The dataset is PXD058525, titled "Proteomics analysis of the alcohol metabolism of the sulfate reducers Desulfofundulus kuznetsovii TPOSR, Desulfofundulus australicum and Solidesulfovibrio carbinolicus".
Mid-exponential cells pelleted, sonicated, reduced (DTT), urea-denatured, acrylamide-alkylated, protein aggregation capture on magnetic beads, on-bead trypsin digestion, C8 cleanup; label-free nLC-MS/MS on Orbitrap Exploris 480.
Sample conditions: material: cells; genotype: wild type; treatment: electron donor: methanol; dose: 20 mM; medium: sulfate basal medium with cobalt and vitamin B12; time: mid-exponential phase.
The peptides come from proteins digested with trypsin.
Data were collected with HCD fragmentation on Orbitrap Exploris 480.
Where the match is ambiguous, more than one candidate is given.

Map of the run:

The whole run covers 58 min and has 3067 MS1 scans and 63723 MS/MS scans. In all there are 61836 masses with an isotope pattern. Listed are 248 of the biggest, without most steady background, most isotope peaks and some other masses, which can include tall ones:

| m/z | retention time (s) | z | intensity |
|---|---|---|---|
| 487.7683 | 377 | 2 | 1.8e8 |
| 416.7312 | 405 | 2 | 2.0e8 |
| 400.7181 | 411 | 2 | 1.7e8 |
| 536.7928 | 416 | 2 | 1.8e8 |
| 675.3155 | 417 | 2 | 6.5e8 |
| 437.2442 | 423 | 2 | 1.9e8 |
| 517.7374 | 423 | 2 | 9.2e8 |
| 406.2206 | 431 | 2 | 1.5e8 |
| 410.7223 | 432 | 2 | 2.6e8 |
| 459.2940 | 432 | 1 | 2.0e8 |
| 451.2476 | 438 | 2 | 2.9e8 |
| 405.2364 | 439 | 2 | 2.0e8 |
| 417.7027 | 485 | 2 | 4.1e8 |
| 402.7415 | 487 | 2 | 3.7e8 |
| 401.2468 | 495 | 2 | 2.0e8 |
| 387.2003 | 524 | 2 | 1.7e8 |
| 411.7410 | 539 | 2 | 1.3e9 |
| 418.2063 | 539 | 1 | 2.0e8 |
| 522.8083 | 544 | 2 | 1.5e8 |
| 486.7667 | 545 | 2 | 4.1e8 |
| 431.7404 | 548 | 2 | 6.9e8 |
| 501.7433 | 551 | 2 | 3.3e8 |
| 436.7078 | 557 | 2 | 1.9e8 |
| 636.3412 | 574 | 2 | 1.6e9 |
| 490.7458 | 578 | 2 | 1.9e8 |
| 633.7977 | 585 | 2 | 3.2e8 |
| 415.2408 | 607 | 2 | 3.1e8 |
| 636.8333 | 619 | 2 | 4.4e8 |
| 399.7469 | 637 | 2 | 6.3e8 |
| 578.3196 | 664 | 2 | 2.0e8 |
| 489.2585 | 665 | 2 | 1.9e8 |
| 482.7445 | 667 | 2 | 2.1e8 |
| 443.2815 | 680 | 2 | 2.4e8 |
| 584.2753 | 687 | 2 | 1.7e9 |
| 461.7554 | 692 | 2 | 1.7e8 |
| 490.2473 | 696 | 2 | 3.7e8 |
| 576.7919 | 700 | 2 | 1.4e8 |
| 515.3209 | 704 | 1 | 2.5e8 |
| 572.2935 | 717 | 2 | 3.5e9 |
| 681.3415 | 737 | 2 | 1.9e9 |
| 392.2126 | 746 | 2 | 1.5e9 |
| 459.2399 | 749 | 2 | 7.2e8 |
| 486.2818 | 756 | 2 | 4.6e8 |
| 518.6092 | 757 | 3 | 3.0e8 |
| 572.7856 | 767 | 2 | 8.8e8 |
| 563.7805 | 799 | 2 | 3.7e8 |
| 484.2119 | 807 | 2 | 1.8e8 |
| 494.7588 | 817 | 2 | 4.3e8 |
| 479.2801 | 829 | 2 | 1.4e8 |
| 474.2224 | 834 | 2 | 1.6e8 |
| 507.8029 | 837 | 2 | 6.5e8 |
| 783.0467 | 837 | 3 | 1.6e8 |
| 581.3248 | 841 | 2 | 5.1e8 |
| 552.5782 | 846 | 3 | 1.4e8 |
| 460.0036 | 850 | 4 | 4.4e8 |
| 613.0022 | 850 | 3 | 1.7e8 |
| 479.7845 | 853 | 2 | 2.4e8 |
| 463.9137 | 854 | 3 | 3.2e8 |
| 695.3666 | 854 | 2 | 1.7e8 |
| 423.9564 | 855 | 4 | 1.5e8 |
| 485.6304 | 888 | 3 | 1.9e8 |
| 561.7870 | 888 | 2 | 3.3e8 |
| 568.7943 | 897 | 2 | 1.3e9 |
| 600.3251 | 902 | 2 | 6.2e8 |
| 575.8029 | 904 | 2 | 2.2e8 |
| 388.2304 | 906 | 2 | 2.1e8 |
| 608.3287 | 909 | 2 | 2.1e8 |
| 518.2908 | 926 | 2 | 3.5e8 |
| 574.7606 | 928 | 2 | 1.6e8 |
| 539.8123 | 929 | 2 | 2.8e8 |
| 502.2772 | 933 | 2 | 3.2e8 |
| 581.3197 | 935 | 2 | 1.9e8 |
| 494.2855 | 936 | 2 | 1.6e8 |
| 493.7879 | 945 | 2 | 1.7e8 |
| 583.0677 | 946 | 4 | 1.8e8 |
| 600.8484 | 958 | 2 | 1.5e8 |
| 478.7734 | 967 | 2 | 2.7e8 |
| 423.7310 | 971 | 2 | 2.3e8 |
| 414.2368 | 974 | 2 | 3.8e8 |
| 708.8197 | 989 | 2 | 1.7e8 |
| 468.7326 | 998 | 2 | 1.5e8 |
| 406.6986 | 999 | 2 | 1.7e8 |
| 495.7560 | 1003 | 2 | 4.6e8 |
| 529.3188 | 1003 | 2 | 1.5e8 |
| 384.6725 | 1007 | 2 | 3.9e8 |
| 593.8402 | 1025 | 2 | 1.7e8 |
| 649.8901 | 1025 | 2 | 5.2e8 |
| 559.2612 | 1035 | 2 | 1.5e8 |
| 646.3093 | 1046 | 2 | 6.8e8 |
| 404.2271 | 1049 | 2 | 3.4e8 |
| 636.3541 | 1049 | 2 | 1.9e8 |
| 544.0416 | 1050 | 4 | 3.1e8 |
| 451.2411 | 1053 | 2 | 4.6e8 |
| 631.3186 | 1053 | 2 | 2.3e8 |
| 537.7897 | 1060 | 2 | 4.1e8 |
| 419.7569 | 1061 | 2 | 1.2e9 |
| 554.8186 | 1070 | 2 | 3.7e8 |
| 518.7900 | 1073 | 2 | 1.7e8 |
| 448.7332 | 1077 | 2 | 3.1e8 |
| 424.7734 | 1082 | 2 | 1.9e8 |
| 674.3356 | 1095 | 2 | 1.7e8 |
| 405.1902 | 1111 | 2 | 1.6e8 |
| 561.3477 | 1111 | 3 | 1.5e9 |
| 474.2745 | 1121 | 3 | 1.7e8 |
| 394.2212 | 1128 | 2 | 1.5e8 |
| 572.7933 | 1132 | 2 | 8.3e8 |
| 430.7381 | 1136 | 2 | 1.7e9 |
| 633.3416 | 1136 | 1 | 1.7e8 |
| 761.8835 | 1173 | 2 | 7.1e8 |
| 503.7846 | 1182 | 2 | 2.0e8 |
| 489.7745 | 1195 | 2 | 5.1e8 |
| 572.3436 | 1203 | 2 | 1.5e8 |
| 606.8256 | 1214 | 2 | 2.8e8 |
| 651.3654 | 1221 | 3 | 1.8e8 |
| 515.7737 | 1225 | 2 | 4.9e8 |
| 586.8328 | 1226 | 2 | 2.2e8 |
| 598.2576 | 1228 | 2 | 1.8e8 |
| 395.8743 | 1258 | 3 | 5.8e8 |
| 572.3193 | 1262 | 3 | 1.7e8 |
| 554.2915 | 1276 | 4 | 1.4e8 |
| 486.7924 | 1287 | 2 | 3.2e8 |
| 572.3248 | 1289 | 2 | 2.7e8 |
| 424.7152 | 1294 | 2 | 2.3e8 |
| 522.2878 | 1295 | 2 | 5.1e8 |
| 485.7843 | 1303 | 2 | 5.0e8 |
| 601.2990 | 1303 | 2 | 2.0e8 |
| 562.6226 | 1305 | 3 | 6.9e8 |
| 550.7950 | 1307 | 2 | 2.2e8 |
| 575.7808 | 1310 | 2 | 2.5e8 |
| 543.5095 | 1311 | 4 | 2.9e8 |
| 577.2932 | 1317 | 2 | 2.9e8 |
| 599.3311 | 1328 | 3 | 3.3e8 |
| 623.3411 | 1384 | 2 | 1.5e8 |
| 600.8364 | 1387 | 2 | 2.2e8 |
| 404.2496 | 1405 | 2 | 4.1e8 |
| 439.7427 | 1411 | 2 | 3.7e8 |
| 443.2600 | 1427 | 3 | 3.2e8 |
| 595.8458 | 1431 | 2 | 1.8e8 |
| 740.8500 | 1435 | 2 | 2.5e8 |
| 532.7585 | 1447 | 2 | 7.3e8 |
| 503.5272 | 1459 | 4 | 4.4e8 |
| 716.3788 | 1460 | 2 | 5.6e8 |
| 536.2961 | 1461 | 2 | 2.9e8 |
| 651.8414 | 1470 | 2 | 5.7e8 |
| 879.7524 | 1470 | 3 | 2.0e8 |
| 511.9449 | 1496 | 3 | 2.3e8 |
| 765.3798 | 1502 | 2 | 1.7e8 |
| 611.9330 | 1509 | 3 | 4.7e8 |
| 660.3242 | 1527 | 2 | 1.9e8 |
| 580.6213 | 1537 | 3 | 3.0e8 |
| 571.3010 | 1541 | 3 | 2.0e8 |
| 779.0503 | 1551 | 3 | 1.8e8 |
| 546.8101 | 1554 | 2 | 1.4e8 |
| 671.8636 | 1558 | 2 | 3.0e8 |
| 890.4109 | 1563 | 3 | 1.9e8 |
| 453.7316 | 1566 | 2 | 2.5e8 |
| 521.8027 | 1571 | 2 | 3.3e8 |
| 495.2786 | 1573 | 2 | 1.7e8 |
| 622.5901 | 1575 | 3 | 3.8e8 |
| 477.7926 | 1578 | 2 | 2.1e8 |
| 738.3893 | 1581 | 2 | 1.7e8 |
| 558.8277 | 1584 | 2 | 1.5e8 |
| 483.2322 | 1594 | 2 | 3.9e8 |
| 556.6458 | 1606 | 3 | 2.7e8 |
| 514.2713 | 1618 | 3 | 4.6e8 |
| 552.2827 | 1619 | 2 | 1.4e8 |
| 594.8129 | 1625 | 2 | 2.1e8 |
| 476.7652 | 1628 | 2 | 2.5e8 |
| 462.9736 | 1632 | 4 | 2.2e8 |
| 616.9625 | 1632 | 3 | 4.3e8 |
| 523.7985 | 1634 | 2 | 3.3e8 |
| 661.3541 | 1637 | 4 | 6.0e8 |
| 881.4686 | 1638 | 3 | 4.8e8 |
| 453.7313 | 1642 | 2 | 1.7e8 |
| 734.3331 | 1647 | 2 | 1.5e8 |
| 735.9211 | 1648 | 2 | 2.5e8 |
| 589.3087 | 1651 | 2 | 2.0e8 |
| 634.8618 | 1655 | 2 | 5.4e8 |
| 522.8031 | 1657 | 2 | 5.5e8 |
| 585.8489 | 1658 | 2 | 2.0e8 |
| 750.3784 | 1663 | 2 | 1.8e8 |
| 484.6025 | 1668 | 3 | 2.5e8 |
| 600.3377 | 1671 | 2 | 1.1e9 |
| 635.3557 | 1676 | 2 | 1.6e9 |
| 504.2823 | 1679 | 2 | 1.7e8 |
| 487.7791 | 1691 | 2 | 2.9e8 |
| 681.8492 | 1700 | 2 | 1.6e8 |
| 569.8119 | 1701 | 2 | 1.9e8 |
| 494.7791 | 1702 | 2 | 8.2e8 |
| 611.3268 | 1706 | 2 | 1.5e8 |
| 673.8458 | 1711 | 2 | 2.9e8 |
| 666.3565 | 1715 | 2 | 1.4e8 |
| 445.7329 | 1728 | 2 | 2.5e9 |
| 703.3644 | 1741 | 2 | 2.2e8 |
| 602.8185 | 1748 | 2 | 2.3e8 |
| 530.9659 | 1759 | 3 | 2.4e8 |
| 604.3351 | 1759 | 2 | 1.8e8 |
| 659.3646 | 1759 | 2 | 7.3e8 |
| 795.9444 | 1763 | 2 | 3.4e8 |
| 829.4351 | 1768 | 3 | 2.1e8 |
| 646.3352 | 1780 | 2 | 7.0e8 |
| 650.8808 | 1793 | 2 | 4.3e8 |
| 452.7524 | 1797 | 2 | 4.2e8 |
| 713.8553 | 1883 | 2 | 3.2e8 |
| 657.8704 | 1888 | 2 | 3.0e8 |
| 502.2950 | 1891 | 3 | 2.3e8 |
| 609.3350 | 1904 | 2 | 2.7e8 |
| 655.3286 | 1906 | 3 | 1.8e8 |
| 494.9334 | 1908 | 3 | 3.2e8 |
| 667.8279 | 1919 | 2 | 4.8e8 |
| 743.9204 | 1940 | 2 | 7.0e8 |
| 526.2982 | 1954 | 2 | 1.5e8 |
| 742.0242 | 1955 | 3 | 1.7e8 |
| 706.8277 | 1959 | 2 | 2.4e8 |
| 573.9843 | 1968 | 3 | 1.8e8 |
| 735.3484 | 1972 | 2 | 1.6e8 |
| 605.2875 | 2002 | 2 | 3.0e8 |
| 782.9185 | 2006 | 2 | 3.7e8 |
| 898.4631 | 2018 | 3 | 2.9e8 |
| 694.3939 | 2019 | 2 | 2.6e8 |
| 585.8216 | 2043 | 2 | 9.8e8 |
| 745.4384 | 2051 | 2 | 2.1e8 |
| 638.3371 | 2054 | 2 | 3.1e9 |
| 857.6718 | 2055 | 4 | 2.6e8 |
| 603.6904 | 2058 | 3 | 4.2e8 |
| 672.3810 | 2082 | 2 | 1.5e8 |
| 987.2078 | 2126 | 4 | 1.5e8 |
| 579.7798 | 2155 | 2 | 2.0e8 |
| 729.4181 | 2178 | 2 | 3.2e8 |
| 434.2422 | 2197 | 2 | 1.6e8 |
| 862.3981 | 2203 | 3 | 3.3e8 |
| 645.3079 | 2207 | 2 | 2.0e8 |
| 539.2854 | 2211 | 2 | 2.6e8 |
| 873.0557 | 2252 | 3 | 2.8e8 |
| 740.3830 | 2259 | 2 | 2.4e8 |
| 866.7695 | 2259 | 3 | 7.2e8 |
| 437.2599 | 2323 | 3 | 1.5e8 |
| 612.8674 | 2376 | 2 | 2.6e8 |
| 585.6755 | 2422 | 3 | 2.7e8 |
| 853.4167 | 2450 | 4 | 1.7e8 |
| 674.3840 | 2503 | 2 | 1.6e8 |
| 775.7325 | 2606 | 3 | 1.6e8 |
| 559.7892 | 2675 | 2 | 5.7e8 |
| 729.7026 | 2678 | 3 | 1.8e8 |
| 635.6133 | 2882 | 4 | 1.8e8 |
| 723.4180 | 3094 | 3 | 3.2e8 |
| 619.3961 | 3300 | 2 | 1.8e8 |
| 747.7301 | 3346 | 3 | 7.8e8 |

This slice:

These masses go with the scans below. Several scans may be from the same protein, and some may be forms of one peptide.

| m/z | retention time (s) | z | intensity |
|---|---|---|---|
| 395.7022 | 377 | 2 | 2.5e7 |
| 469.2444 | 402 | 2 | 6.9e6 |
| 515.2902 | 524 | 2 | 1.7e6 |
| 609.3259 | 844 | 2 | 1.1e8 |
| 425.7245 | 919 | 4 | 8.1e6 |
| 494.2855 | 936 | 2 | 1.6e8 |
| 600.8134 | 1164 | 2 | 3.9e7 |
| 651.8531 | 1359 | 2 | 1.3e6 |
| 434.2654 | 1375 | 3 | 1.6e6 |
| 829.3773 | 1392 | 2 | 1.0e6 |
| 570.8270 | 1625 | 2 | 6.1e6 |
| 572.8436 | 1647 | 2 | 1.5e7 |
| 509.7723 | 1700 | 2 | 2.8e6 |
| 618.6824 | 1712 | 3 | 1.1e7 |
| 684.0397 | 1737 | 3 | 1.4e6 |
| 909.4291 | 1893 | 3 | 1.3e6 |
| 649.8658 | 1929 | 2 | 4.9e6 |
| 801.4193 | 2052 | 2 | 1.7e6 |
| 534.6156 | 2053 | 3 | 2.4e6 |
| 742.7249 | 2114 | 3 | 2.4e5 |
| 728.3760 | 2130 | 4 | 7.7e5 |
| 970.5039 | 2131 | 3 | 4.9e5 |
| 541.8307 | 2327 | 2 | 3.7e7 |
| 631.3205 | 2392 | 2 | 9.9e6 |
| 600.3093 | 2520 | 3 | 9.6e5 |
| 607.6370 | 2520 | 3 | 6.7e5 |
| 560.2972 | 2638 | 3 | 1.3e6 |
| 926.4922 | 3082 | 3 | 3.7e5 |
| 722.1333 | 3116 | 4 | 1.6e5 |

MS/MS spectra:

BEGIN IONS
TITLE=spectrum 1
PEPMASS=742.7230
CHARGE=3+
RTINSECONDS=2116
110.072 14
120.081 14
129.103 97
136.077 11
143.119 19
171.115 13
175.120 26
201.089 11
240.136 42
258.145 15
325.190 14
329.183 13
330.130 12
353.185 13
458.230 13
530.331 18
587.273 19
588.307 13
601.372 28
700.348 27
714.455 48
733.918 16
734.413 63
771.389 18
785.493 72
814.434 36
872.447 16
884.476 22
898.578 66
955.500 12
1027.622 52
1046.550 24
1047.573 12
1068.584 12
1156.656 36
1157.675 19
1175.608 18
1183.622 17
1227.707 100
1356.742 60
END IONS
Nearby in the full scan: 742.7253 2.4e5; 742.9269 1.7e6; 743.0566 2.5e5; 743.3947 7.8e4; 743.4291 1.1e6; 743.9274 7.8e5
Match: EAGLLDPYALHAASLETVAER
How sure: 90%
Fragment assignments:
  110.07 imm(H)
  136.08 imm(Y)
  175.12 y1
  201.09 b2
  353.19 b4-H2O
  814.43 y15^2
  1046.55 y10
  1183.62 y11
Probable co-eluting peptide: KEAEELALALLER (2+), giving b2 258.15, b3 329.18, b4 458.23, y4 530.33, b5 587.27, y5 601.37, y6 714.46, y7 785.49, b8 884.48, y8 898.58, y9 1027.62, y11 1227.71, y12 1356.74

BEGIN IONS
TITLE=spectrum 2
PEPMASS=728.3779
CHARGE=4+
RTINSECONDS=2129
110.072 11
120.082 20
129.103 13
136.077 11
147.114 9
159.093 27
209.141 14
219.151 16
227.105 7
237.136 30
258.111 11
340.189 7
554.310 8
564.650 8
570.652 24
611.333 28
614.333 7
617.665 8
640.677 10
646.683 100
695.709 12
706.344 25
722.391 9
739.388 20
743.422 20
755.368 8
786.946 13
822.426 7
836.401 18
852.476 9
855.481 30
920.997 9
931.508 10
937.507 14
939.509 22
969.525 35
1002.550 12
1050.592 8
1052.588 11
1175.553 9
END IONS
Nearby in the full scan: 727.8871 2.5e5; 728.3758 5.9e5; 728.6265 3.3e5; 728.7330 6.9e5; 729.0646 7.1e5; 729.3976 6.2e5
Match: HVPGGPDHFLAPADPYWLSLQGPQGPR via the M+1 peak
How sure: 90%
Fragment assignments:
  110.07 imm(H)
  120.08 imm(F)
  136.08 imm(Y)
  159.09 imm(W)
  209.14 a2
  237.14 b2
  554.31 y5
  611.33 y6
  706.34 b14^2
  739.39 y7
  836.40 b16^2
  852.48 y8
  939.51 y9
  1052.59 y10

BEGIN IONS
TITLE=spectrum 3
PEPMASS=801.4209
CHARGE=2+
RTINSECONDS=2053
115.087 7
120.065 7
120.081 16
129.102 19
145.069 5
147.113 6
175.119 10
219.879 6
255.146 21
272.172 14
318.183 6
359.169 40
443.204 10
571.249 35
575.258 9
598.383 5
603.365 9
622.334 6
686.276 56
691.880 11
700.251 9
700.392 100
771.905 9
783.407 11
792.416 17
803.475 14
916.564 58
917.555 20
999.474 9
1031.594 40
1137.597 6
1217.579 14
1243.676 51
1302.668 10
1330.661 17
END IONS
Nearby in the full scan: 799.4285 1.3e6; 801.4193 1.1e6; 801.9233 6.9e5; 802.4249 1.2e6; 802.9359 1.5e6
Match: SDRPDDLSLFALPR
How sure: 99%
Fragment assignments:
  120.08 imm(F)
  175.12 y1
  255.15 y2-NH3
  272.17 y2
  359.17 b3
  571.25 b5
  603.37 y5
  622.33 y11^2
  686.28 b6
  691.88 y12-NH3^2
  700.39 y12^2
  792.42 precursor-H2O^2
  803.48 y7
  916.56 y8
  999.47 b9
  1031.59 y9
  1217.58 b11
  1243.68 y11
  1302.67 a12
  1330.66 b12

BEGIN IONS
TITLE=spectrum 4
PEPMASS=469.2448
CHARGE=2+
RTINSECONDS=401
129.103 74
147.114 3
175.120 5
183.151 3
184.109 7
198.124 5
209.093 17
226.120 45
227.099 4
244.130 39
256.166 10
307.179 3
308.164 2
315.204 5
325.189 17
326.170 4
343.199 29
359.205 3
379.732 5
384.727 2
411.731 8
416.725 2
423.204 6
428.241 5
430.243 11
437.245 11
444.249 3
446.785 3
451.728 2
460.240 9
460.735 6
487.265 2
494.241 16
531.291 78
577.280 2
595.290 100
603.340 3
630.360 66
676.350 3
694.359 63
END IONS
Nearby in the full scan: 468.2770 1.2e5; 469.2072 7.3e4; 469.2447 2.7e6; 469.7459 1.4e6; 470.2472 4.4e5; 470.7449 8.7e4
Match: DKVTATM[Oxidation]R
How sure: 99%
Fragment assignments:
  175.12 y1
  226.12 b2-H2O
  244.13 b2
  315.20 a3
  325.19 b3-H2O
  326.17 b3-NH3
  343.20 b3
  359.21 y3-CH4SO
  379.73 y7-CH4SO^2
  411.73 y7^2
  423.20 y3
  430.24 y4-CH4SO
  437.25 precursor-CH4SO^2
  444.25 b4
  460.24 precursor-H2O^2
  460.74 precursor-NH3^2
  494.24 y4
  531.29 y5-CH4SO
  577.28 y5-H2O
  595.29 y5
  630.36 y6-CH4SO
  676.35 y6-H2O
  694.36 y6

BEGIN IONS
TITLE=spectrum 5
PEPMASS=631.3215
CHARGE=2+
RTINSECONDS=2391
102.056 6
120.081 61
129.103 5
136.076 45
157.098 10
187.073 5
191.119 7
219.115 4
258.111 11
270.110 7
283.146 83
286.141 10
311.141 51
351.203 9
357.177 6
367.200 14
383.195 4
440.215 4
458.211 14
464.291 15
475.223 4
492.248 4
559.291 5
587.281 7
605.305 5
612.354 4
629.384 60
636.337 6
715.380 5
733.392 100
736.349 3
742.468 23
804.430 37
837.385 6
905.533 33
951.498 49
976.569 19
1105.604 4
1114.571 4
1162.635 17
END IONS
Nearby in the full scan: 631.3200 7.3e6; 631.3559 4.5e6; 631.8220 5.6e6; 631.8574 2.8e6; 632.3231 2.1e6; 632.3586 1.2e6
Match: FYFAPGDLGFK
How sure: 99%
Fragment assignments:
  120.08 imm(F)
  129.10 y1-H2O
  136.08 imm(Y)
  191.12 internal FA-CO
  219.12 internal FA
  270.11 internal PGD
  283.15 a2
  311.14 b2
  351.20 y3
  367.20 y7^2
  383.20 internal PGDL
  440.22 internal PGDLG
  458.21 b3
  464.29 y4
  587.28 internal PGDLGF
  636.34 y6
  715.38 y7-H2O
  733.39 y7
  804.43 y8
  951.50 y9
  1114.57 y10
Probable co-eluting peptide: VGEAYLPLLMR (2+), giving b2 157.10, b3 286.14, b4 357.18, y5 629.38, y6 742.47, y7 905.53, y8 976.57, y10 1162.64

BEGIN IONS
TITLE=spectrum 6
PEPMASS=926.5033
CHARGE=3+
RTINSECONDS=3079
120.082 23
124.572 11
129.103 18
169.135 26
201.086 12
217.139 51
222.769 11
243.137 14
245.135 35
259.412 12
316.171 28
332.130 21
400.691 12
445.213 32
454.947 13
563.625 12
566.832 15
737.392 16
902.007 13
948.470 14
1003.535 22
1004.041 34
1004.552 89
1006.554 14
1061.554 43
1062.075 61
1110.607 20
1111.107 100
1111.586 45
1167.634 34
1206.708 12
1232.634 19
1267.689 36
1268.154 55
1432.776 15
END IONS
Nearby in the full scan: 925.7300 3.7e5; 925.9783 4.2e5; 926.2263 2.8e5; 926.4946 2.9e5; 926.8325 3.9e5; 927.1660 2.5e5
Match: IMAEIVDGFEQLGELKPAVSIFGSAR
How sure: 90%
Fragment assignments:
  120.08 imm(F)
  217.14 a2
  245.14 b2
  316.17 b3
  332.13 internal MAE
  445.21 b4
  566.83 y11^2
  737.39 y7
  1003.54 y19^2
  1004.04 y19^2 13C
  1004.55 y10
  1110.61 y21^2

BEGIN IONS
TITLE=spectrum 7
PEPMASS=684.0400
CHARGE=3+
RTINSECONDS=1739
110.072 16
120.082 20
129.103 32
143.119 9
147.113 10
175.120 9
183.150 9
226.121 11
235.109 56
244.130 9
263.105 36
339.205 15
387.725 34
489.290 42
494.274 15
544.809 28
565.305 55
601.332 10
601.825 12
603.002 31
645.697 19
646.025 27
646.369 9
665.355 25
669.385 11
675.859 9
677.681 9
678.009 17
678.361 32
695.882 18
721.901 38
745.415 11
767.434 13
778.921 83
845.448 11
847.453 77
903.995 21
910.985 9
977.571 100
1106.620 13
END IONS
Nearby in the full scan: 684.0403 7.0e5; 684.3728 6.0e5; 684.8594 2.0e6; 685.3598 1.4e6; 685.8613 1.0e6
Match: DKLHNLQAAVADFAGRPAR
How sure: 90%
Fragment assignments:
  110.07 imm(H)
  120.08 imm(F)
  175.12 y1
  226.12 b2-H2O
  235.11 internal DF-CO
  244.13 b2
  263.11 internal DF
  339.21 b3-H2O
  387.73 y7^2
  494.27 b4
  565.31 y16^3
  601.33 y12^2
  603.00 y17^3
  645.70 y18^3
  665.36 y13^2
  678.36 precursor-NH3^3
  721.90 y14^2
  778.92 y15^2
  845.45 b16-H2O^2
  847.45 y16^2
  904.00 y17^2

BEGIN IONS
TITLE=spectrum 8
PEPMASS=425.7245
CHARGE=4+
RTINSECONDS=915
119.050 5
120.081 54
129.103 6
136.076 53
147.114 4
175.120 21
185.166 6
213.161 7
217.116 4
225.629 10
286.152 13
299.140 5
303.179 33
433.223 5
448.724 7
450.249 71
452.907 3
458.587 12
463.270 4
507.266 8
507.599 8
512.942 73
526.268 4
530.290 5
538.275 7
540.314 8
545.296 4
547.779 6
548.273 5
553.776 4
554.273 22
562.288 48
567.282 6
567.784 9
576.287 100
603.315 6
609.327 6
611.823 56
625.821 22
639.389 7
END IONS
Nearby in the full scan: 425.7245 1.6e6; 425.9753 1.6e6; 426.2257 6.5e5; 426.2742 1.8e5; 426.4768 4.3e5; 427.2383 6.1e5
Match: YYRQERPTGVFQR
How sure: 99%
Fragment assignments:
  120.08 imm(F)
  136.08 imm(Y)
  175.12 y1
  217.12 y3-NH3^2
  225.63 y3^2
  286.15 y2-NH3
  299.14 a2
  303.18 y2
  433.22 y3-NH3
  448.72 b6^2
  450.25 y3
  458.59 y11^3
  512.94 y12^3
  545.30 y9^2
  547.78 b8^2
  567.28 b9-H2O^2
  576.29 b9^2
  609.33 y10^2
  625.82 b10^2

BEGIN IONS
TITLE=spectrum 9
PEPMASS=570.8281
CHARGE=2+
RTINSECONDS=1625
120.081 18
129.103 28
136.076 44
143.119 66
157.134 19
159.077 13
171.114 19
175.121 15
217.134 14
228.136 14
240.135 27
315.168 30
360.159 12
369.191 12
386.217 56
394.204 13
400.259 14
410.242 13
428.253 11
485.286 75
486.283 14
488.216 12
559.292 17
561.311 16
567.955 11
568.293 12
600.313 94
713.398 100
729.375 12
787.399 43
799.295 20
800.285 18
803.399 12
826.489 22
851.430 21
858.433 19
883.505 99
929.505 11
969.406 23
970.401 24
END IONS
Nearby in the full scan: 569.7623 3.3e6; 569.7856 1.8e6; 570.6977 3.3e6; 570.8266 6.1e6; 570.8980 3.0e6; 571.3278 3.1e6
Match: ASVGLIDVPGGR
How sure: 99%
Fragment assignments:
  143.12 internal GL-CO
  159.08 b2
  171.11 internal GL
  175.12 y1
  240.14 b3-H2O
  315.17 b4
  369.19 y4-NH3
  386.22 y4
  400.26 a5
  410.24 b5-H2O
  428.25 b5
  485.29 y5
  600.31 y6
  713.40 y7
  826.49 y8
  883.51 y9

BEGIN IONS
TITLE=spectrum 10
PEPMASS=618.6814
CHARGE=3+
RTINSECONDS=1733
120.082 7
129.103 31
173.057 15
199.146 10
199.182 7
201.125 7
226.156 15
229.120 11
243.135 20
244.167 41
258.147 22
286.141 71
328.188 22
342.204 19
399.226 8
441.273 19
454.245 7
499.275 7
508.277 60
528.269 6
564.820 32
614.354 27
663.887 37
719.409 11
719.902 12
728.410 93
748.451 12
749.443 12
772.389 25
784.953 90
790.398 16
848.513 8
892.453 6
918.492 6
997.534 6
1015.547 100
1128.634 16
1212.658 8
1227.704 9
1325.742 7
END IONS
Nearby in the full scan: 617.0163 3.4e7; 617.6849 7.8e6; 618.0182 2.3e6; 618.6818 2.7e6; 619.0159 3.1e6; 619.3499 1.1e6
Match: DGLLEVVLPKSDESKPK
How sure: 99%
Fragment assignments:
  129.10 y1-H2O
  173.06 b2
  199.15 internal VV
  201.13 internal EV-CO
  226.16 y2-H2O
  229.12 internal EV
  243.14 internal LE
  244.17 y2
  258.15 a3
  286.14 b3
  328.19 internal EVV
  342.20 internal LEV
  399.23 b4
  441.27 internal LEVV
  499.28 y9-H2O^2
  508.28 y9^2
  528.27 b5
  564.82 y10^2
  614.35 y11^2
  663.89 y12^2
  719.41 y13-H2O^2
  719.90 y13-NH3^2
  728.41 y13^2
  772.39 y7-H2O
  784.95 y14^2
  790.40 y7
  918.49 y8
  997.53 y9-H2O
  1015.55 y9
  1128.63 y10
  1227.70 y11

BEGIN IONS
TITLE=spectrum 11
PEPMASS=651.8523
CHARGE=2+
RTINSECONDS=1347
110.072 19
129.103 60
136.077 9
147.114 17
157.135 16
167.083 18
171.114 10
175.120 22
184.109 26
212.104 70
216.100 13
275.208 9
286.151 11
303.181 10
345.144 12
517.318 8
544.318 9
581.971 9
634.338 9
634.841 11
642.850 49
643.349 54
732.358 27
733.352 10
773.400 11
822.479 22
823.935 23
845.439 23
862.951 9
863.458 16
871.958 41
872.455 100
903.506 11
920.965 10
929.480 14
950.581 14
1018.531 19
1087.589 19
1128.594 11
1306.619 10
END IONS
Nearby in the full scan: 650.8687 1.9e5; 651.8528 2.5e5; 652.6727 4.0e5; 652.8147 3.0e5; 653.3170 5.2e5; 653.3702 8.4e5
Match: QRDSWITIQR
How sure: 99%
Fragment assignments:
  175.12 y1
  286.15 y2-NH3
  303.18 y2
  517.32 y4
  642.85 precursor-H2O^2
  643.35 precursor-NH3^2
  903.51 y7
  1018.53 y8
  1128.59 b9

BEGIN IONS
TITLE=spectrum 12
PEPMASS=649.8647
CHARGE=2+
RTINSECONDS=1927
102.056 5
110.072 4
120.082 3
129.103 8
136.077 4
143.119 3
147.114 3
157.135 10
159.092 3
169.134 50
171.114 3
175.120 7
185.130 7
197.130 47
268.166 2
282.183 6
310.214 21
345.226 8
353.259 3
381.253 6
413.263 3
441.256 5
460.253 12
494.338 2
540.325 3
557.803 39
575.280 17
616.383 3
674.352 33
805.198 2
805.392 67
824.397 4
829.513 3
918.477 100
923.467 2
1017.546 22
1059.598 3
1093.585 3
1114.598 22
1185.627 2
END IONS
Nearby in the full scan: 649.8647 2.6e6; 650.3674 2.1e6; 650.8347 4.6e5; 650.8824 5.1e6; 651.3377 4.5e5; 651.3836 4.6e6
Match: LAPVLMVDDVAR
How sure: 99%
Fragment assignments:
  143.12 internal VA-CO
  157.14 a2
  169.13 internal PV-CO
  171.11 internal VA
  175.12 y1
  185.13 b2
  197.13 internal PV
  268.17 internal APV
  282.18 b3
  310.21 internal PVL
  345.23 y3
  353.26 a4
  381.25 b4
  441.26 internal PVLM
  460.25 y4
  494.34 b5
  540.33 internal PVLMV
  557.80 y10^2
  575.28 y5
  674.35 y6
  805.39 y7
  918.48 y8
  1017.55 y9
  1114.60 y10
  1185.63 y11

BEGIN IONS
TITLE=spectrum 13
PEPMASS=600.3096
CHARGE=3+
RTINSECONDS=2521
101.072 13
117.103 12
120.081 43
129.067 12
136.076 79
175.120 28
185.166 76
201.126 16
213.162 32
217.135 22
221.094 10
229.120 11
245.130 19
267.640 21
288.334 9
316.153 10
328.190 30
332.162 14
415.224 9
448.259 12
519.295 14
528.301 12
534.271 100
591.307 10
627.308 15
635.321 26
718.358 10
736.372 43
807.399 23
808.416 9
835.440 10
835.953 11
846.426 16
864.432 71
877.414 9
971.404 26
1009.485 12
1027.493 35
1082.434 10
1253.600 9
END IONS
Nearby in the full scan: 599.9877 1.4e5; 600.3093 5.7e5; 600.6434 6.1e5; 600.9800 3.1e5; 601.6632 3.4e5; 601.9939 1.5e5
Match: VIDLSPFYGATTPFDR
How sure: 99%
Fragment assignments:
  101.07 internal GA-CO
  120.08 imm(F)
  129.07 internal GA
  136.08 imm(Y)
  175.12 y1
  185.17 a2
  201.13 internal LS
  213.16 b2
  217.14 internal PF-CO
  221.09 internal YG
  229.12 internal ID
  245.13 internal PF
  267.64 y4^2
  316.15 internal DLS
  328.19 b3
  332.16 internal SPF
  534.27 y4
  627.31 y11-H2O^2
  635.32 y5
  718.36 y6-H2O
  736.37 y6
  807.40 y7
  846.43 y8-H2O
  864.43 y8
  1009.49 y9-H2O
  1027.49 y9
  1253.60 y11-H2O

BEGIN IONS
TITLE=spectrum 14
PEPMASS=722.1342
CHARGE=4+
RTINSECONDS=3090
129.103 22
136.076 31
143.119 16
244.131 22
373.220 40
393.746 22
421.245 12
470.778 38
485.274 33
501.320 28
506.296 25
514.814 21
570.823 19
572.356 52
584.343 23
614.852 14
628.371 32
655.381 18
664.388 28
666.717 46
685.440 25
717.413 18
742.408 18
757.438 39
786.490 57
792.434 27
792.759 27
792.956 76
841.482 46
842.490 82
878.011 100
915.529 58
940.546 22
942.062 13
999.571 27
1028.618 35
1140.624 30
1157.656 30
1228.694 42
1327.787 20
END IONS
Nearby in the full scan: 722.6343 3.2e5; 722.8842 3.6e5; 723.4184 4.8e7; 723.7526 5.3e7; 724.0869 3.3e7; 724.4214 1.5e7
Match: not identified

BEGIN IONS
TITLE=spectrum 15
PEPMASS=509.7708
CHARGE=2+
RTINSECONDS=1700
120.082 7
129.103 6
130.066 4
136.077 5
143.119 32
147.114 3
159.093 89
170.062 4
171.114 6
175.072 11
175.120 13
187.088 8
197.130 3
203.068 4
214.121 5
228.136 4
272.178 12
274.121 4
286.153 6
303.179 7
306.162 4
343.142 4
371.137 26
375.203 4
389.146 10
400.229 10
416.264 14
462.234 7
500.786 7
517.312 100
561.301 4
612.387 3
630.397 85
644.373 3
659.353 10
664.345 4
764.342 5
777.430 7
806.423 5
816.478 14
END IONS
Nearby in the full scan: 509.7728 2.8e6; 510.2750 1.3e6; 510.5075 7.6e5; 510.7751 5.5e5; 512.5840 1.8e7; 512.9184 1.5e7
Relative to scan 11, the neutral mass is about 284.16 Da lighter. The peaks in common include scan 11's y1, y2 and y4.
Match: DSWITIQR
How sure: 99%
Fragment assignments:
  159.09 imm(W)
  175.07 a2
  175.12 y1
  203.07 b2
  274.12 internal SW
  286.15 y2-NH3
  303.18 y2
  371.14 b3-H2O
  389.15 b3
  400.23 y6-NH3^2
  416.26 y3
  517.31 y4
  612.39 y5-H2O
  630.40 y5
  816.48 y6

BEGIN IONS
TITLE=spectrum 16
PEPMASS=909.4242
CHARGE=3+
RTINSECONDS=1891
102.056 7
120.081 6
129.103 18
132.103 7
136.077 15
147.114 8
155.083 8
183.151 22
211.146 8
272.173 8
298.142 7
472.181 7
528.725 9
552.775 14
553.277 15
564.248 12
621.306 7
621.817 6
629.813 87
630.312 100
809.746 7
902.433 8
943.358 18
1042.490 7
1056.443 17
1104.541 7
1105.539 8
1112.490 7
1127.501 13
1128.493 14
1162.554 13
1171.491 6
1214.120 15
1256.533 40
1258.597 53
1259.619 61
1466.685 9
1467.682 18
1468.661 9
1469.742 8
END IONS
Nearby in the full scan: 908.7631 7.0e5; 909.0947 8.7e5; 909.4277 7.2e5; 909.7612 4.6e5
Match: NQDHDAFDLAEPIPGPTTN[Deamidated]AMAEAAK via the M+1 peak
How sure: 80%
Other contenders: NQDHDAFDLAEPIPGPTTNAMAEAAK via the M+2 peak (confidence 10%)
Fragment assignments, taking the likeliest candidate:
  102.06 imm(E)
  120.08 imm(F)
  129.10 y1-H2O
  147.11 y1
  298.14 internal AEP
  472.18 b8^2
  528.73 b9^2
  553.28 y11^2
  564.25 b10^2
  621.31 y13-H2O^2
  630.31 y13^2
  943.36 b8
  1056.44 b9
  1105.54 y11
  1127.50 b10
  1162.55 y12
  1256.53 b11
  1259.62 y13
  1466.69 b13
  1467.68 b13 13C
  1469.74 y15

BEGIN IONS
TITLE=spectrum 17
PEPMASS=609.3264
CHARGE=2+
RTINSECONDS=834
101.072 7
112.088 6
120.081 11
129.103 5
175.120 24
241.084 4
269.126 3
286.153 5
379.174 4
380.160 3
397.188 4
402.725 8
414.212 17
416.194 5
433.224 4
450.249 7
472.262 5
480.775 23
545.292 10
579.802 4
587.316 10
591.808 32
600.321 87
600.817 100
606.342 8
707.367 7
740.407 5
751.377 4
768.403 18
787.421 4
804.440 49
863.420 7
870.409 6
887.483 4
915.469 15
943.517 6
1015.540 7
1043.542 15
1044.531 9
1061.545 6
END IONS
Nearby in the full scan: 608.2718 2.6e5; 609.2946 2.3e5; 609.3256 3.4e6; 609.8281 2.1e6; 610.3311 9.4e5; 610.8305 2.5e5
Against scan 8, this peptide measures about 482.23 Da lighter. Recurring here: scan 8's y1, y3 and y9^2.
Match: QERPTGVFQR
How sure: 99%
Fragment assignments:
  101.07 a1
  112.09 imm(R-NH3)
  120.08 imm(F)
  175.12 y1
  241.08 b2-NH3
  286.15 y2-NH3
  397.19 b3-NH3
  402.73 y7^2
  414.21 b3
  433.22 y3-NH3
  450.25 y3
  472.26 y8-NH3^2
  480.78 y8^2
  545.29 y9^2
  600.32 precursor-H2O^2
  600.82 precursor-NH3^2
  606.34 y5
  740.41 a7
  751.38 b7-NH3
  768.40 b7
  787.42 y7-NH3
  804.44 y7
  887.48 a8
  915.47 b8
  943.52 y8-NH3
  1015.54 a9
  1043.54 b9

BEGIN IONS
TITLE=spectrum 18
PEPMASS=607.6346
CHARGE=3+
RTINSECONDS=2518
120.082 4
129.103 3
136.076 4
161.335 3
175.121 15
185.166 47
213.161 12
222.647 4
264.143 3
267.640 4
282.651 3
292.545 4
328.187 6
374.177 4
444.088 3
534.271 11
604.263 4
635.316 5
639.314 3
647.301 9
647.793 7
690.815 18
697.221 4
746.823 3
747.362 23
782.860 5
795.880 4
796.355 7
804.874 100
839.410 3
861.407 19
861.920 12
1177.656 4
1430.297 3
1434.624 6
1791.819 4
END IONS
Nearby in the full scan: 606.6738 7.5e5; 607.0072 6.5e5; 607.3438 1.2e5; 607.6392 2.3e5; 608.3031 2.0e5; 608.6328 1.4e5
Match: no peptide assigned

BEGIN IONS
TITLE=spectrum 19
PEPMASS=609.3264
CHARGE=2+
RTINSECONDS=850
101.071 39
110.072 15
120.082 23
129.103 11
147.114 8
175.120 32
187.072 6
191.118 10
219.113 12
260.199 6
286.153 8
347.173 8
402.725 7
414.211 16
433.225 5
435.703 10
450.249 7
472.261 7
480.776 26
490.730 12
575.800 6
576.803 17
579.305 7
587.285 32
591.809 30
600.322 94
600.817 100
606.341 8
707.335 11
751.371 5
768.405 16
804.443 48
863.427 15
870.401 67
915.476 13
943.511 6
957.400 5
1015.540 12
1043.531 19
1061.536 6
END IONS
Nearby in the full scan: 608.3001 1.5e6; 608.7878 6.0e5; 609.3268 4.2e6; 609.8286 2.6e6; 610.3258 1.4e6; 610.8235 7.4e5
Same precursor as scan 17 and at about the same time. The peaks in common include that scan's b8, b9, y1, y3, y5, y7, y7^2 and y8^2.
Match: QERPTGVFQR
How sure: 99%
Fragment assignments:
  101.07 a1
  120.08 imm(F)
  175.12 y1
  286.15 y2-NH3
  402.73 y7^2
  414.21 b3
  433.23 y3-NH3
  450.25 y3
  472.26 y8-NH3^2
  480.78 y8^2
  600.32 precursor-H2O^2
  600.82 precursor-NH3^2
  606.34 y5
  768.41 b7
  804.44 y7
  915.48 b8
  943.51 y8-NH3
  1015.54 a9
  1043.53 b9

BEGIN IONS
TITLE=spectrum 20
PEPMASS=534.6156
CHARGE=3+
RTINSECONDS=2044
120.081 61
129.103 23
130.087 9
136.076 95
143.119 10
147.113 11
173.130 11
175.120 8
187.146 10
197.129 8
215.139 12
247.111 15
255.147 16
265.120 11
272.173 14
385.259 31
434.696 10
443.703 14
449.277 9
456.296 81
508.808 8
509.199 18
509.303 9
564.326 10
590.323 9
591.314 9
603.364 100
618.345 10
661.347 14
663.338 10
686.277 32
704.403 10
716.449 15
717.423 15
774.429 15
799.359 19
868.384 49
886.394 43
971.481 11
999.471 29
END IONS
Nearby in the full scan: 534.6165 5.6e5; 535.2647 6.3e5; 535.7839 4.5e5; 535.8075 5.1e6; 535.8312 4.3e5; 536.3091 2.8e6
The same neutral mass as scan 3, at another charge and at about the same time. The peaks in common include scan 3's b6, b9, y1, y2 and y5.
Match: SDRPDDLSLFALPR
How sure: 99%
Fragment assignments:
  120.08 imm(F)
  175.12 y1
  255.15 y2-NH3
  272.17 y2
  385.26 y3
  434.70 b8-H2O^2
  443.70 b8^2
  456.30 y4
  603.36 y5
  686.28 b6
  716.45 y6
  799.36 b7
  868.38 b8-H2O
  886.39 b8
  971.48 a9
  999.47 b9

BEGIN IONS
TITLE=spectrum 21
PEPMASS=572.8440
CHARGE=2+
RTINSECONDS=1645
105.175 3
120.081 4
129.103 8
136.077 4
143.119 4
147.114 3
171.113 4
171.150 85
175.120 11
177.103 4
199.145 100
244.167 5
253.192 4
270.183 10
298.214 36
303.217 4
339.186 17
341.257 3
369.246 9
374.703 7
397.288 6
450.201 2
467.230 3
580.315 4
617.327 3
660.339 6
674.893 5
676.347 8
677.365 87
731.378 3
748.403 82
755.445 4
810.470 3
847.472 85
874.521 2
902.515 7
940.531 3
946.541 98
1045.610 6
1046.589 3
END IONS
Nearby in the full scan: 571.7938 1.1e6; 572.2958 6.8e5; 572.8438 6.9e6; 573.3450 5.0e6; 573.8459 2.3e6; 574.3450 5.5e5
Match: VVVVAPLYER
How sure: 99%
Fragment assignments:
  136.08 imm(Y)
  143.12 internal VA-CO
  171.11 internal VA
  171.15 a2
  175.12 y1
  199.15 b2
  270.18 internal VVA
  298.21 b3
  339.19 y5^2
  374.70 y6^2
  450.20 y3-NH3
  467.23 y3
  580.32 y4
  660.34 y5-NH3
  677.37 y5
  731.38 y6-NH3
  748.40 y6
  847.47 y7
  946.54 y8
  1045.61 y9

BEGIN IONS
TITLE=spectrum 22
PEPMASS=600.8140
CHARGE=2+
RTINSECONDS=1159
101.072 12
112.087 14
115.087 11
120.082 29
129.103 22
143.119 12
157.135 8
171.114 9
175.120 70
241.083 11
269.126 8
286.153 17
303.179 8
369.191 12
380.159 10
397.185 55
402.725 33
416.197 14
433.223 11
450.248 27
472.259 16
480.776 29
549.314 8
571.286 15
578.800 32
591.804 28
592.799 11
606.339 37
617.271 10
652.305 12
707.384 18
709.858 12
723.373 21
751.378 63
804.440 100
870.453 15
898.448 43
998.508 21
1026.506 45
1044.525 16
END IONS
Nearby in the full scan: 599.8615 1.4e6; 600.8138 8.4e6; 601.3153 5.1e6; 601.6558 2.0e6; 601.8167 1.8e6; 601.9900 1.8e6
Relative to scan 17, this peptide measures about 17.02 Da lighter. The peaks in common include that scan's y1, y3, y5, y7, y7^2 and y8^2. Moved by the same mass: scan 17's b3 to 397.19, b7 to 751.38, b8 to 898.45, b9 to 1026.51.
Match: [Gln->pyro-Glu]-QERPTGVFQR
How sure: 99%
Fragment assignments:
  101.07 imm(Q)
  112.09 imm(R-NH3)
  120.08 imm(F)
  175.12 y1
  241.08 b2
  286.15 y2-NH3
  303.18 y2
  369.19 a3
  380.16 b3-NH3
  397.19 b3
  402.73 y7^2
  433.22 y3-NH3
  450.25 y3
  472.26 y8-NH3^2
  480.78 y8^2
  549.31 y4
  591.80 precursor-H2O^2
  606.34 y5
  652.31 b6
  707.38 y6
  751.38 b7
  804.44 y7
  870.45 a8
  898.45 b8
  998.51 a9
  1026.51 b9

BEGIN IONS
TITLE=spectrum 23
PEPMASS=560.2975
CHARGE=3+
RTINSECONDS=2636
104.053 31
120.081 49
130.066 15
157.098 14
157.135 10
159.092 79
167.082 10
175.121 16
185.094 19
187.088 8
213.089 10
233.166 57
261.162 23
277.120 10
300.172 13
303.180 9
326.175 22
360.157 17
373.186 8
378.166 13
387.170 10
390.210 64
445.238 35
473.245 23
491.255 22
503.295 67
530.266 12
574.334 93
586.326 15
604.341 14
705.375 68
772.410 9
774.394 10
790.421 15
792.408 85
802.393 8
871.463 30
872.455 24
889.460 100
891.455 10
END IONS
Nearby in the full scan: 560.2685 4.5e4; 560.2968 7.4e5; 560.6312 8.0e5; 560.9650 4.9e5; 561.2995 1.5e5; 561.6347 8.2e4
Match: LFETLWPSMAISQR
How sure: 99%
Fragment assignments:
  104.05 imm(M)
  120.08 imm(F)
  157.10 internal PS-CO
  159.09 imm(W)
  167.08 internal PS-H2O
  175.12 y1
  185.09 internal PS
  233.17 a2
  261.16 b2
  277.12 internal FE
  300.17 internal LW
  303.18 y2
  360.16 internal FET-H2O
  373.19 y3-NH3
  378.17 internal FET
  387.17 internal PSMA
  390.21 y3
  445.24 y8^2
  473.25 b4-H2O
  491.26 b4
  503.30 y4
  530.27 internal ETLW
  574.33 y5
  586.33 b5-H2O
  604.34 b5
  705.38 y6
  772.41 b6-H2O
  774.39 y7-H2O
  790.42 b6
  792.41 y7
  871.46 y8-H2O
  889.46 y8

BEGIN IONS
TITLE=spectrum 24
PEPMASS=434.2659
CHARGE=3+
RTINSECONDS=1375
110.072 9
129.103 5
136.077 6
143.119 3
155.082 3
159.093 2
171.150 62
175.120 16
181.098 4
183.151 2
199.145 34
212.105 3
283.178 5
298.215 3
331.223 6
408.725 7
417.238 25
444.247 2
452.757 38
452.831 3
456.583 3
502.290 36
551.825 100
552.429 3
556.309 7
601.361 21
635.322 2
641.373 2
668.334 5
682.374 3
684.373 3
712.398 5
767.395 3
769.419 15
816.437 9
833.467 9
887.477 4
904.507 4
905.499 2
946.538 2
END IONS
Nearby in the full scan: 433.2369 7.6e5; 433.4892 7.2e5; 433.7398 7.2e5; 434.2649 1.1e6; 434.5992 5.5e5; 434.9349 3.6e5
Relative to scan 21, this peptide measures about 156.10 Da heavier. The peaks in common include that scan's b2, b3 and y1. Shifted by that mass, divided by the ion's charge: scan 21's y5 to 833.47 (y6 here), y5^2 to 417.24 (y6^2 here), y6 to 904.51 (y7 here), y6^2 to 452.76 (y7^2 here).
Match: VVVVAPLYERR
How sure: 99%
Fragment assignments:
  136.08 imm(Y)
  171.15 a2
  175.12 y1
  199.15 b2
  298.22 b3
  331.22 y2
  408.73 y6-NH3^2
  417.24 y6^2
  444.25 y7-NH3^2
  452.76 y7^2
  502.29 y8^2
  551.83 y9^2
  601.36 y10^2
  816.44 y6-NH3
  833.47 y6
  887.48 y7-NH3
  904.51 y7

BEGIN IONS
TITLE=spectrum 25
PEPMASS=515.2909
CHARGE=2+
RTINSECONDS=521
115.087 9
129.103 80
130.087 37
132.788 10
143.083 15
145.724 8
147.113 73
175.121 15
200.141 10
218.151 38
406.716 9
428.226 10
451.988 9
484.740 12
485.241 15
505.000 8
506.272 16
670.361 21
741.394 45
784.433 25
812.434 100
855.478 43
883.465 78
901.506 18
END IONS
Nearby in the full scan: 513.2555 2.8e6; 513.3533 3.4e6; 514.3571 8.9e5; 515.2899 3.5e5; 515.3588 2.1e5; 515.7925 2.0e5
Match: AAERIEAAAK
How sure: 99%
Fragment assignments:
  115.09 a2
  129.10 y1-H2O
  130.09 y1-NH3
  143.08 b2
  147.11 y1
  200.14 y2-H2O
  218.15 y2
  406.72 b8^2
  428.23 b4
  670.36 b6
  741.39 b7
  784.43 a8
  812.43 b8
  855.48 a9
  883.47 b9

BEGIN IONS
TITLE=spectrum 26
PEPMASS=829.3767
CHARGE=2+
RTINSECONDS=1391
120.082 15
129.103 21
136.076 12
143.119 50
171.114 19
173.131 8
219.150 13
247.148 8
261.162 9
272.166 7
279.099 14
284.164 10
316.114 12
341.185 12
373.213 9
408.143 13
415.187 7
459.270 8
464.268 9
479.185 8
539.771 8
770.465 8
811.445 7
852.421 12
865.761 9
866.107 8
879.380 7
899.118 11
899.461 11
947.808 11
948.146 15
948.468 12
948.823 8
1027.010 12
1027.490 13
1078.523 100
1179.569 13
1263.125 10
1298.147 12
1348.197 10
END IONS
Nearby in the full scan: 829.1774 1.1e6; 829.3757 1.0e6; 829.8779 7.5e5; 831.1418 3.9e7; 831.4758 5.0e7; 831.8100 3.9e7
Match: YDEATPETTADFAAR
How sure: 90%
Fragment assignments:
  120.08 imm(F)
  136.08 imm(Y)
  279.10 b2
  316.11 internal DEA
  408.14 b3
  464.27 y4
  479.19 b4
  539.77 y10^2
  852.42 y8
  1078.52 y10
  1179.57 y11

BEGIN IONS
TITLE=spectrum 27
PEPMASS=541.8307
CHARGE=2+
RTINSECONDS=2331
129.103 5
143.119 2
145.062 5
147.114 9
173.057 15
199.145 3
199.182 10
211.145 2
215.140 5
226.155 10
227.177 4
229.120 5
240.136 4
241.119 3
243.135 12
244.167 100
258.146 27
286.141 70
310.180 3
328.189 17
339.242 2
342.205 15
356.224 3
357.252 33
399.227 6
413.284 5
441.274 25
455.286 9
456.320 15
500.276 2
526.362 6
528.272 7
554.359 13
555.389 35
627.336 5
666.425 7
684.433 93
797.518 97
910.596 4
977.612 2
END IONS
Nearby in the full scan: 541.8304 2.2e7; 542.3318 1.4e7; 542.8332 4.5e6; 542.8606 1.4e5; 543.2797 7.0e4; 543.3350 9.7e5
Compared with scan 10, this peptide measures about 771.38 Da lighter. Shared peaks include that scan's b2, b3, b4, b5 and y2. Moved by the same mass: that scan's y8 to 147.11 (y1 here), y10 to 357.25 (y3 here), y11 to 456.32 (y4 here).
Match: DGLLEVVLPK
How sure: 99%
Fragment assignments:
  129.10 y1-H2O
  145.06 a2
  147.11 y1
  173.06 b2
  199.15 internal VV
  199.18 internal LL-CO
  211.15 internal LP
  215.14 internal LE-CO
  226.16 y2-H2O
  227.18 internal LL
  229.12 internal EV
  243.14 internal LE
  244.17 y2
  258.15 a3
  286.14 b3
  310.18 internal EVV-H2O
  328.19 internal EVV
  339.24 y3-H2O
  342.21 internal LEV
  357.25 y3
  399.23 b4
  441.27 internal LEVV
  455.29 internal LLEV
  456.32 y4
  500.28 a5
  528.27 b5
  555.39 y5
  627.34 b6
  666.43 y6-H2O
  684.43 y6
  797.52 y7
  910.60 y8

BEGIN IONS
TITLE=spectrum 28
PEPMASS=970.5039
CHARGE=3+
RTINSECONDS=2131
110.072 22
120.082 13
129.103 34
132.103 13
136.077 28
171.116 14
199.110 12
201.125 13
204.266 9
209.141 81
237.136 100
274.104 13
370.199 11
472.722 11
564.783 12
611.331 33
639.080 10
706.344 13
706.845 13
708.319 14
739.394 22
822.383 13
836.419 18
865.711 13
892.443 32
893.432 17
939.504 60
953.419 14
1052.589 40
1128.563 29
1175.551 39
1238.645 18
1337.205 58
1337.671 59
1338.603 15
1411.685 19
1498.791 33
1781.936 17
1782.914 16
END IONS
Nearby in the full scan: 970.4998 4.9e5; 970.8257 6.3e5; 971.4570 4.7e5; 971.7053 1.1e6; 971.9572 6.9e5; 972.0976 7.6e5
Match: HVPGGPDHFLAPADPYWLSLQGPQGPR
How sure: 90%
Fragment assignments:
  110.07 imm(H)
  120.08 imm(F)
  136.08 imm(Y)
  201.13 internal LS
  209.14 a2
  237.14 b2
  370.20 y7^2
  472.72 b9^2
  564.78 b11^2
  611.33 y6
  706.34 b14^2
  706.85 b14^2 13C
  739.39 y7
  939.50 y9
  1052.59 y10
  1128.56 b11
  1411.69 b14
  1498.79 y13

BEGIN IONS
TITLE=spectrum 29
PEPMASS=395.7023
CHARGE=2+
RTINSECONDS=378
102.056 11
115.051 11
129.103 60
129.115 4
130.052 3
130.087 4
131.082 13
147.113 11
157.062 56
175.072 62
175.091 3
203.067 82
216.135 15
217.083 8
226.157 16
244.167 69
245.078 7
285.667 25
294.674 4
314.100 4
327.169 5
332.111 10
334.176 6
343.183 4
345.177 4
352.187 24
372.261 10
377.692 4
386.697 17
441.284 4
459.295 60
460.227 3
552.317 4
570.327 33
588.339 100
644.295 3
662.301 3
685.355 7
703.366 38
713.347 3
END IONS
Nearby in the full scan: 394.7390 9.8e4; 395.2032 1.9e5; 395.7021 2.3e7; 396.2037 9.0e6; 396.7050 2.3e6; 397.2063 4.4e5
Match: SDESKPK
How sure: 99%
Fragment assignments:
  102.06 imm(E)
  129.10 y1-H2O
  130.09 y1-NH3
  147.11 y1
  175.07 a2
  203.07 b2
  216.14 internal SK
  217.08 internal ES
  226.16 y2-H2O
  244.17 y2
  245.08 internal DE
  285.67 y5-H2O^2
  294.67 y5^2
  314.10 b3-H2O
  327.17 internal ESK-H2O
  332.11 b3
  343.18 y6-H2O^2
  345.18 internal ESK
  352.19 y6^2
  372.26 y3
  386.70 precursor-H2O^2
  441.28 y4-H2O
  459.30 y4
  570.33 y5-H2O
  588.34 y5
  644.30 b6
  685.36 y6-H2O
  703.37 y6

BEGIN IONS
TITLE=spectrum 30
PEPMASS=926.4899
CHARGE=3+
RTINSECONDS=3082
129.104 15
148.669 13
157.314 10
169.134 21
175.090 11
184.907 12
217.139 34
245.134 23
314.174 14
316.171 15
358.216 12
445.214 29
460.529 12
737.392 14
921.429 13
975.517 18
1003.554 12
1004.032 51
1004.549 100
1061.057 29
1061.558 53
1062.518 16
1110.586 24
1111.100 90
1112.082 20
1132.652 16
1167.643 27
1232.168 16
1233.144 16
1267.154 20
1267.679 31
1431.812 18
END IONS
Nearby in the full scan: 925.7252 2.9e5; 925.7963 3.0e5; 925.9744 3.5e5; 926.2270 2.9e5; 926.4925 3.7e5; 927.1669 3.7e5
Same precursor as scan 6 and at about the same time. The peaks in common include that scan's b2, b3, b4, y7, y10, y19^2 and y21^2.
Match: IMAEIVDGFEQLGELKPAVSIFGSAR
How sure: 90%
Fragment assignments:
  217.14 a2
  245.13 b2
  314.17 internal AEI
  316.17 b3
  445.21 b4
  737.39 y7
  1003.55 y19^2
  1004.55 y10
  1061.06 y20^2
  1061.56 y20^2 13C
  1110.59 y21^2
  1112.08 b21-H2O^2
  1132.65 y11
  1267.15 y24^2
  1431.81 y14

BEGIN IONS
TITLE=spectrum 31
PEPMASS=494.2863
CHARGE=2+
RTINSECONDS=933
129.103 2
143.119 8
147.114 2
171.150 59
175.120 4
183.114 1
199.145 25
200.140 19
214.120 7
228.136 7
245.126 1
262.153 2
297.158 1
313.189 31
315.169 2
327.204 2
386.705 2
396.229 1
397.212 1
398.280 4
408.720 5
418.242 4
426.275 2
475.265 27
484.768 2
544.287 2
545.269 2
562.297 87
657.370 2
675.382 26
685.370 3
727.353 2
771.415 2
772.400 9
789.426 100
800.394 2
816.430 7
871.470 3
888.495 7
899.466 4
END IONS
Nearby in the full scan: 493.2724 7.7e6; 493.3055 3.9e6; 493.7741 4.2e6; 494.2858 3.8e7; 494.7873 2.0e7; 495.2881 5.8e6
Match: VVNISGGVSR
How sure: 99%
Fragment assignments:
  171.15 a2
  175.12 y1
  199.15 b2
  200.14 internal NI-CO
  214.12 internal VN
  228.14 internal NI
  245.13 y2-NH3
  262.15 y2
  297.16 internal NIS-H2O
  313.19 b3
  315.17 internal NIS
  327.20 internal VNI
  386.71 y8-NH3^2
  398.28 a4
  418.24 y4
  426.28 b4
  475.27 y5
  544.29 y6-H2O
  545.27 y6-NH3
  562.30 y6
  657.37 y7-H2O
  675.38 y7
  771.42 y8-H2O
  772.40 y8-NH3
  789.43 y8
  871.47 y9-NH3
  888.50 y9

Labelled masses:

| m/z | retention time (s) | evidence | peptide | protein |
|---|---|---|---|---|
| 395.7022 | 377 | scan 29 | SDESKPK | Hsp20/alpha crystallin family protein (A0A4V0YQJ4) |
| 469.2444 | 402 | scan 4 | DKVTATM[Oxidation]R | Hsp20/alpha crystallin family protein (A0A4V0YQJ4) |
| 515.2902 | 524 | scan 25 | AAERIEAAAK | Acyltransferase (A0A4P6HMX0) |
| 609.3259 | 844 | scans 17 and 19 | QERPTGVFQR | Hsp20/alpha crystallin family protein (A0A4V0YQJ4) |
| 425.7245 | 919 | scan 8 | YYRQERPTGVFQR | Hsp20/alpha crystallin family protein (A0A4V0YQJ4) |
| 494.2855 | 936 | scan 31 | VVNISGGVSR | Hsp20/alpha crystallin family protein (A0A4V0YQJ4) |
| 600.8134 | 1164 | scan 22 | [Gln->pyro-Glu]-QERPTGVFQR | Hsp20/alpha crystallin family protein (A0A4V0YQJ4) |
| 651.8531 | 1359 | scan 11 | QRDSWITIQR | Acyltransferase (A0A4P6HMX0) |
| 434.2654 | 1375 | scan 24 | VVVVAPLYERR | Acyltransferase (A0A4P6HMX0) |
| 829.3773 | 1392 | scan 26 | YDEATPETTADFAAR | Proline iminopeptidase (A0A4P6HHN3) |
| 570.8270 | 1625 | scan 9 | ASVGLIDVPGGR | Proline iminopeptidase (A0A4P6HHN3) |
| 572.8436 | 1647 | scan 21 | VVVVAPLYER | Acyltransferase (A0A4P6HMX0) |
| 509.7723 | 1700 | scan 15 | DSWITIQR | Acyltransferase (A0A4P6HMX0) |
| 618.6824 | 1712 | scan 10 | DGLLEVVLPKSDESKPK | Hsp20/alpha crystallin family protein (A0A4V0YQJ4) |
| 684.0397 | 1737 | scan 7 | DKLHNLQAAVADFAGRPAR | WalW protein (A0A4P6HGF5) |
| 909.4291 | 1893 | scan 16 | NQDHDAFDLAEPIPGPTTN[Deamidated]AMAEAAK via the M+1 peak (uncertain) | Acyltransferase (A0A4P6HMX0) |
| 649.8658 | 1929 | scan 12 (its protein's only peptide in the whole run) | LAPVLMVDDVAR | Bleomycin resistance family protein (A0A4P6HJ76) (rests on one peptide) |
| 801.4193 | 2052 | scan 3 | SDRPDDLSLFALPR | Proline iminopeptidase (A0A4P6HHN3) |
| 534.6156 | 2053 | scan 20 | SDRPDDLSLFALPR | Proline iminopeptidase (A0A4P6HHN3) |
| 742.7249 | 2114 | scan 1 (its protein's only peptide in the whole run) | EAGLLDPYALHAASLETVAER | Endonuclease (A0A4P6HJA7) (rests on one peptide) |
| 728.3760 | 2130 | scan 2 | HVPGGPDHFLAPADPYWLSLQGPQGPR via the M+1 peak | WalW protein (A0A4P6HGF5) |
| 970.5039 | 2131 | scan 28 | HVPGGPDHFLAPADPYWLSLQGPQGPR | WalW protein (A0A4P6HGF5) |
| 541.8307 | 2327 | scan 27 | DGLLEVVLPK | Hsp20/alpha crystallin family protein (A0A4V0YQJ4) |
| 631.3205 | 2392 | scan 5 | FYFAPGDLGFK | Acyltransferase (A0A4P6HMX0) |
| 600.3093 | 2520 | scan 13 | VIDLSPFYGATTPFDR | Hsp20/alpha crystallin family protein (A0A4V0YQJ4) |
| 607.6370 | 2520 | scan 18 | unknown | - |
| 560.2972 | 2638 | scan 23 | LFETLWPSMAISQR | Hsp20/alpha crystallin family protein (A0A4V0YQJ4) |
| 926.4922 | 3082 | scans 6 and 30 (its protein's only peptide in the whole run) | IMAEIVDGFEQLGELKPAVSIFGSAR | Cytokinin riboside 5'-monophosphate phosphoribohydrolase (A0A4P6HK54) (rests on one peptide) |
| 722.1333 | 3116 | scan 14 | unknown | - |

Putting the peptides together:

- Scans 2, 7 and 28: 2 peptides of WalW protein (C3Y92_01675, A0A4P6HGF5, Solidesulfovibrio carbinolicus). These scans cover residues 113-131 and 164-190 of its 334 residues.
- Scans 3, 9, 20 and 26: 3 peptides of Proline iminopeptidase (C3Y92_01555, A0A4P6HHN3, Solidesulfovibrio carbinolicus). These scans cover residues 7-18, 70-83 and 244-258 of its 291 residues.
- Scans 4, 8, 10, 13, 17, 19, 22, 23, 27, 29 and 31: 9 peptides of Hsp20/alpha crystallin family protein (C3Y92_04345, A0A4V0YQJ4, Solidesulfovibrio carbinolicus). These scans cover residues 2-31 and 83-130 of its 137 residues.
- Scans 5, 11, 15, 16, 21, 24 and 25: 7 peptides of Acyltransferase (C3Y92_15525, A0A4P6HMX0, Solidesulfovibrio carbinolicus). These scans cover residues 25-34, 54-79, 83-93, 130-140 and 194-203 of its 295 residues.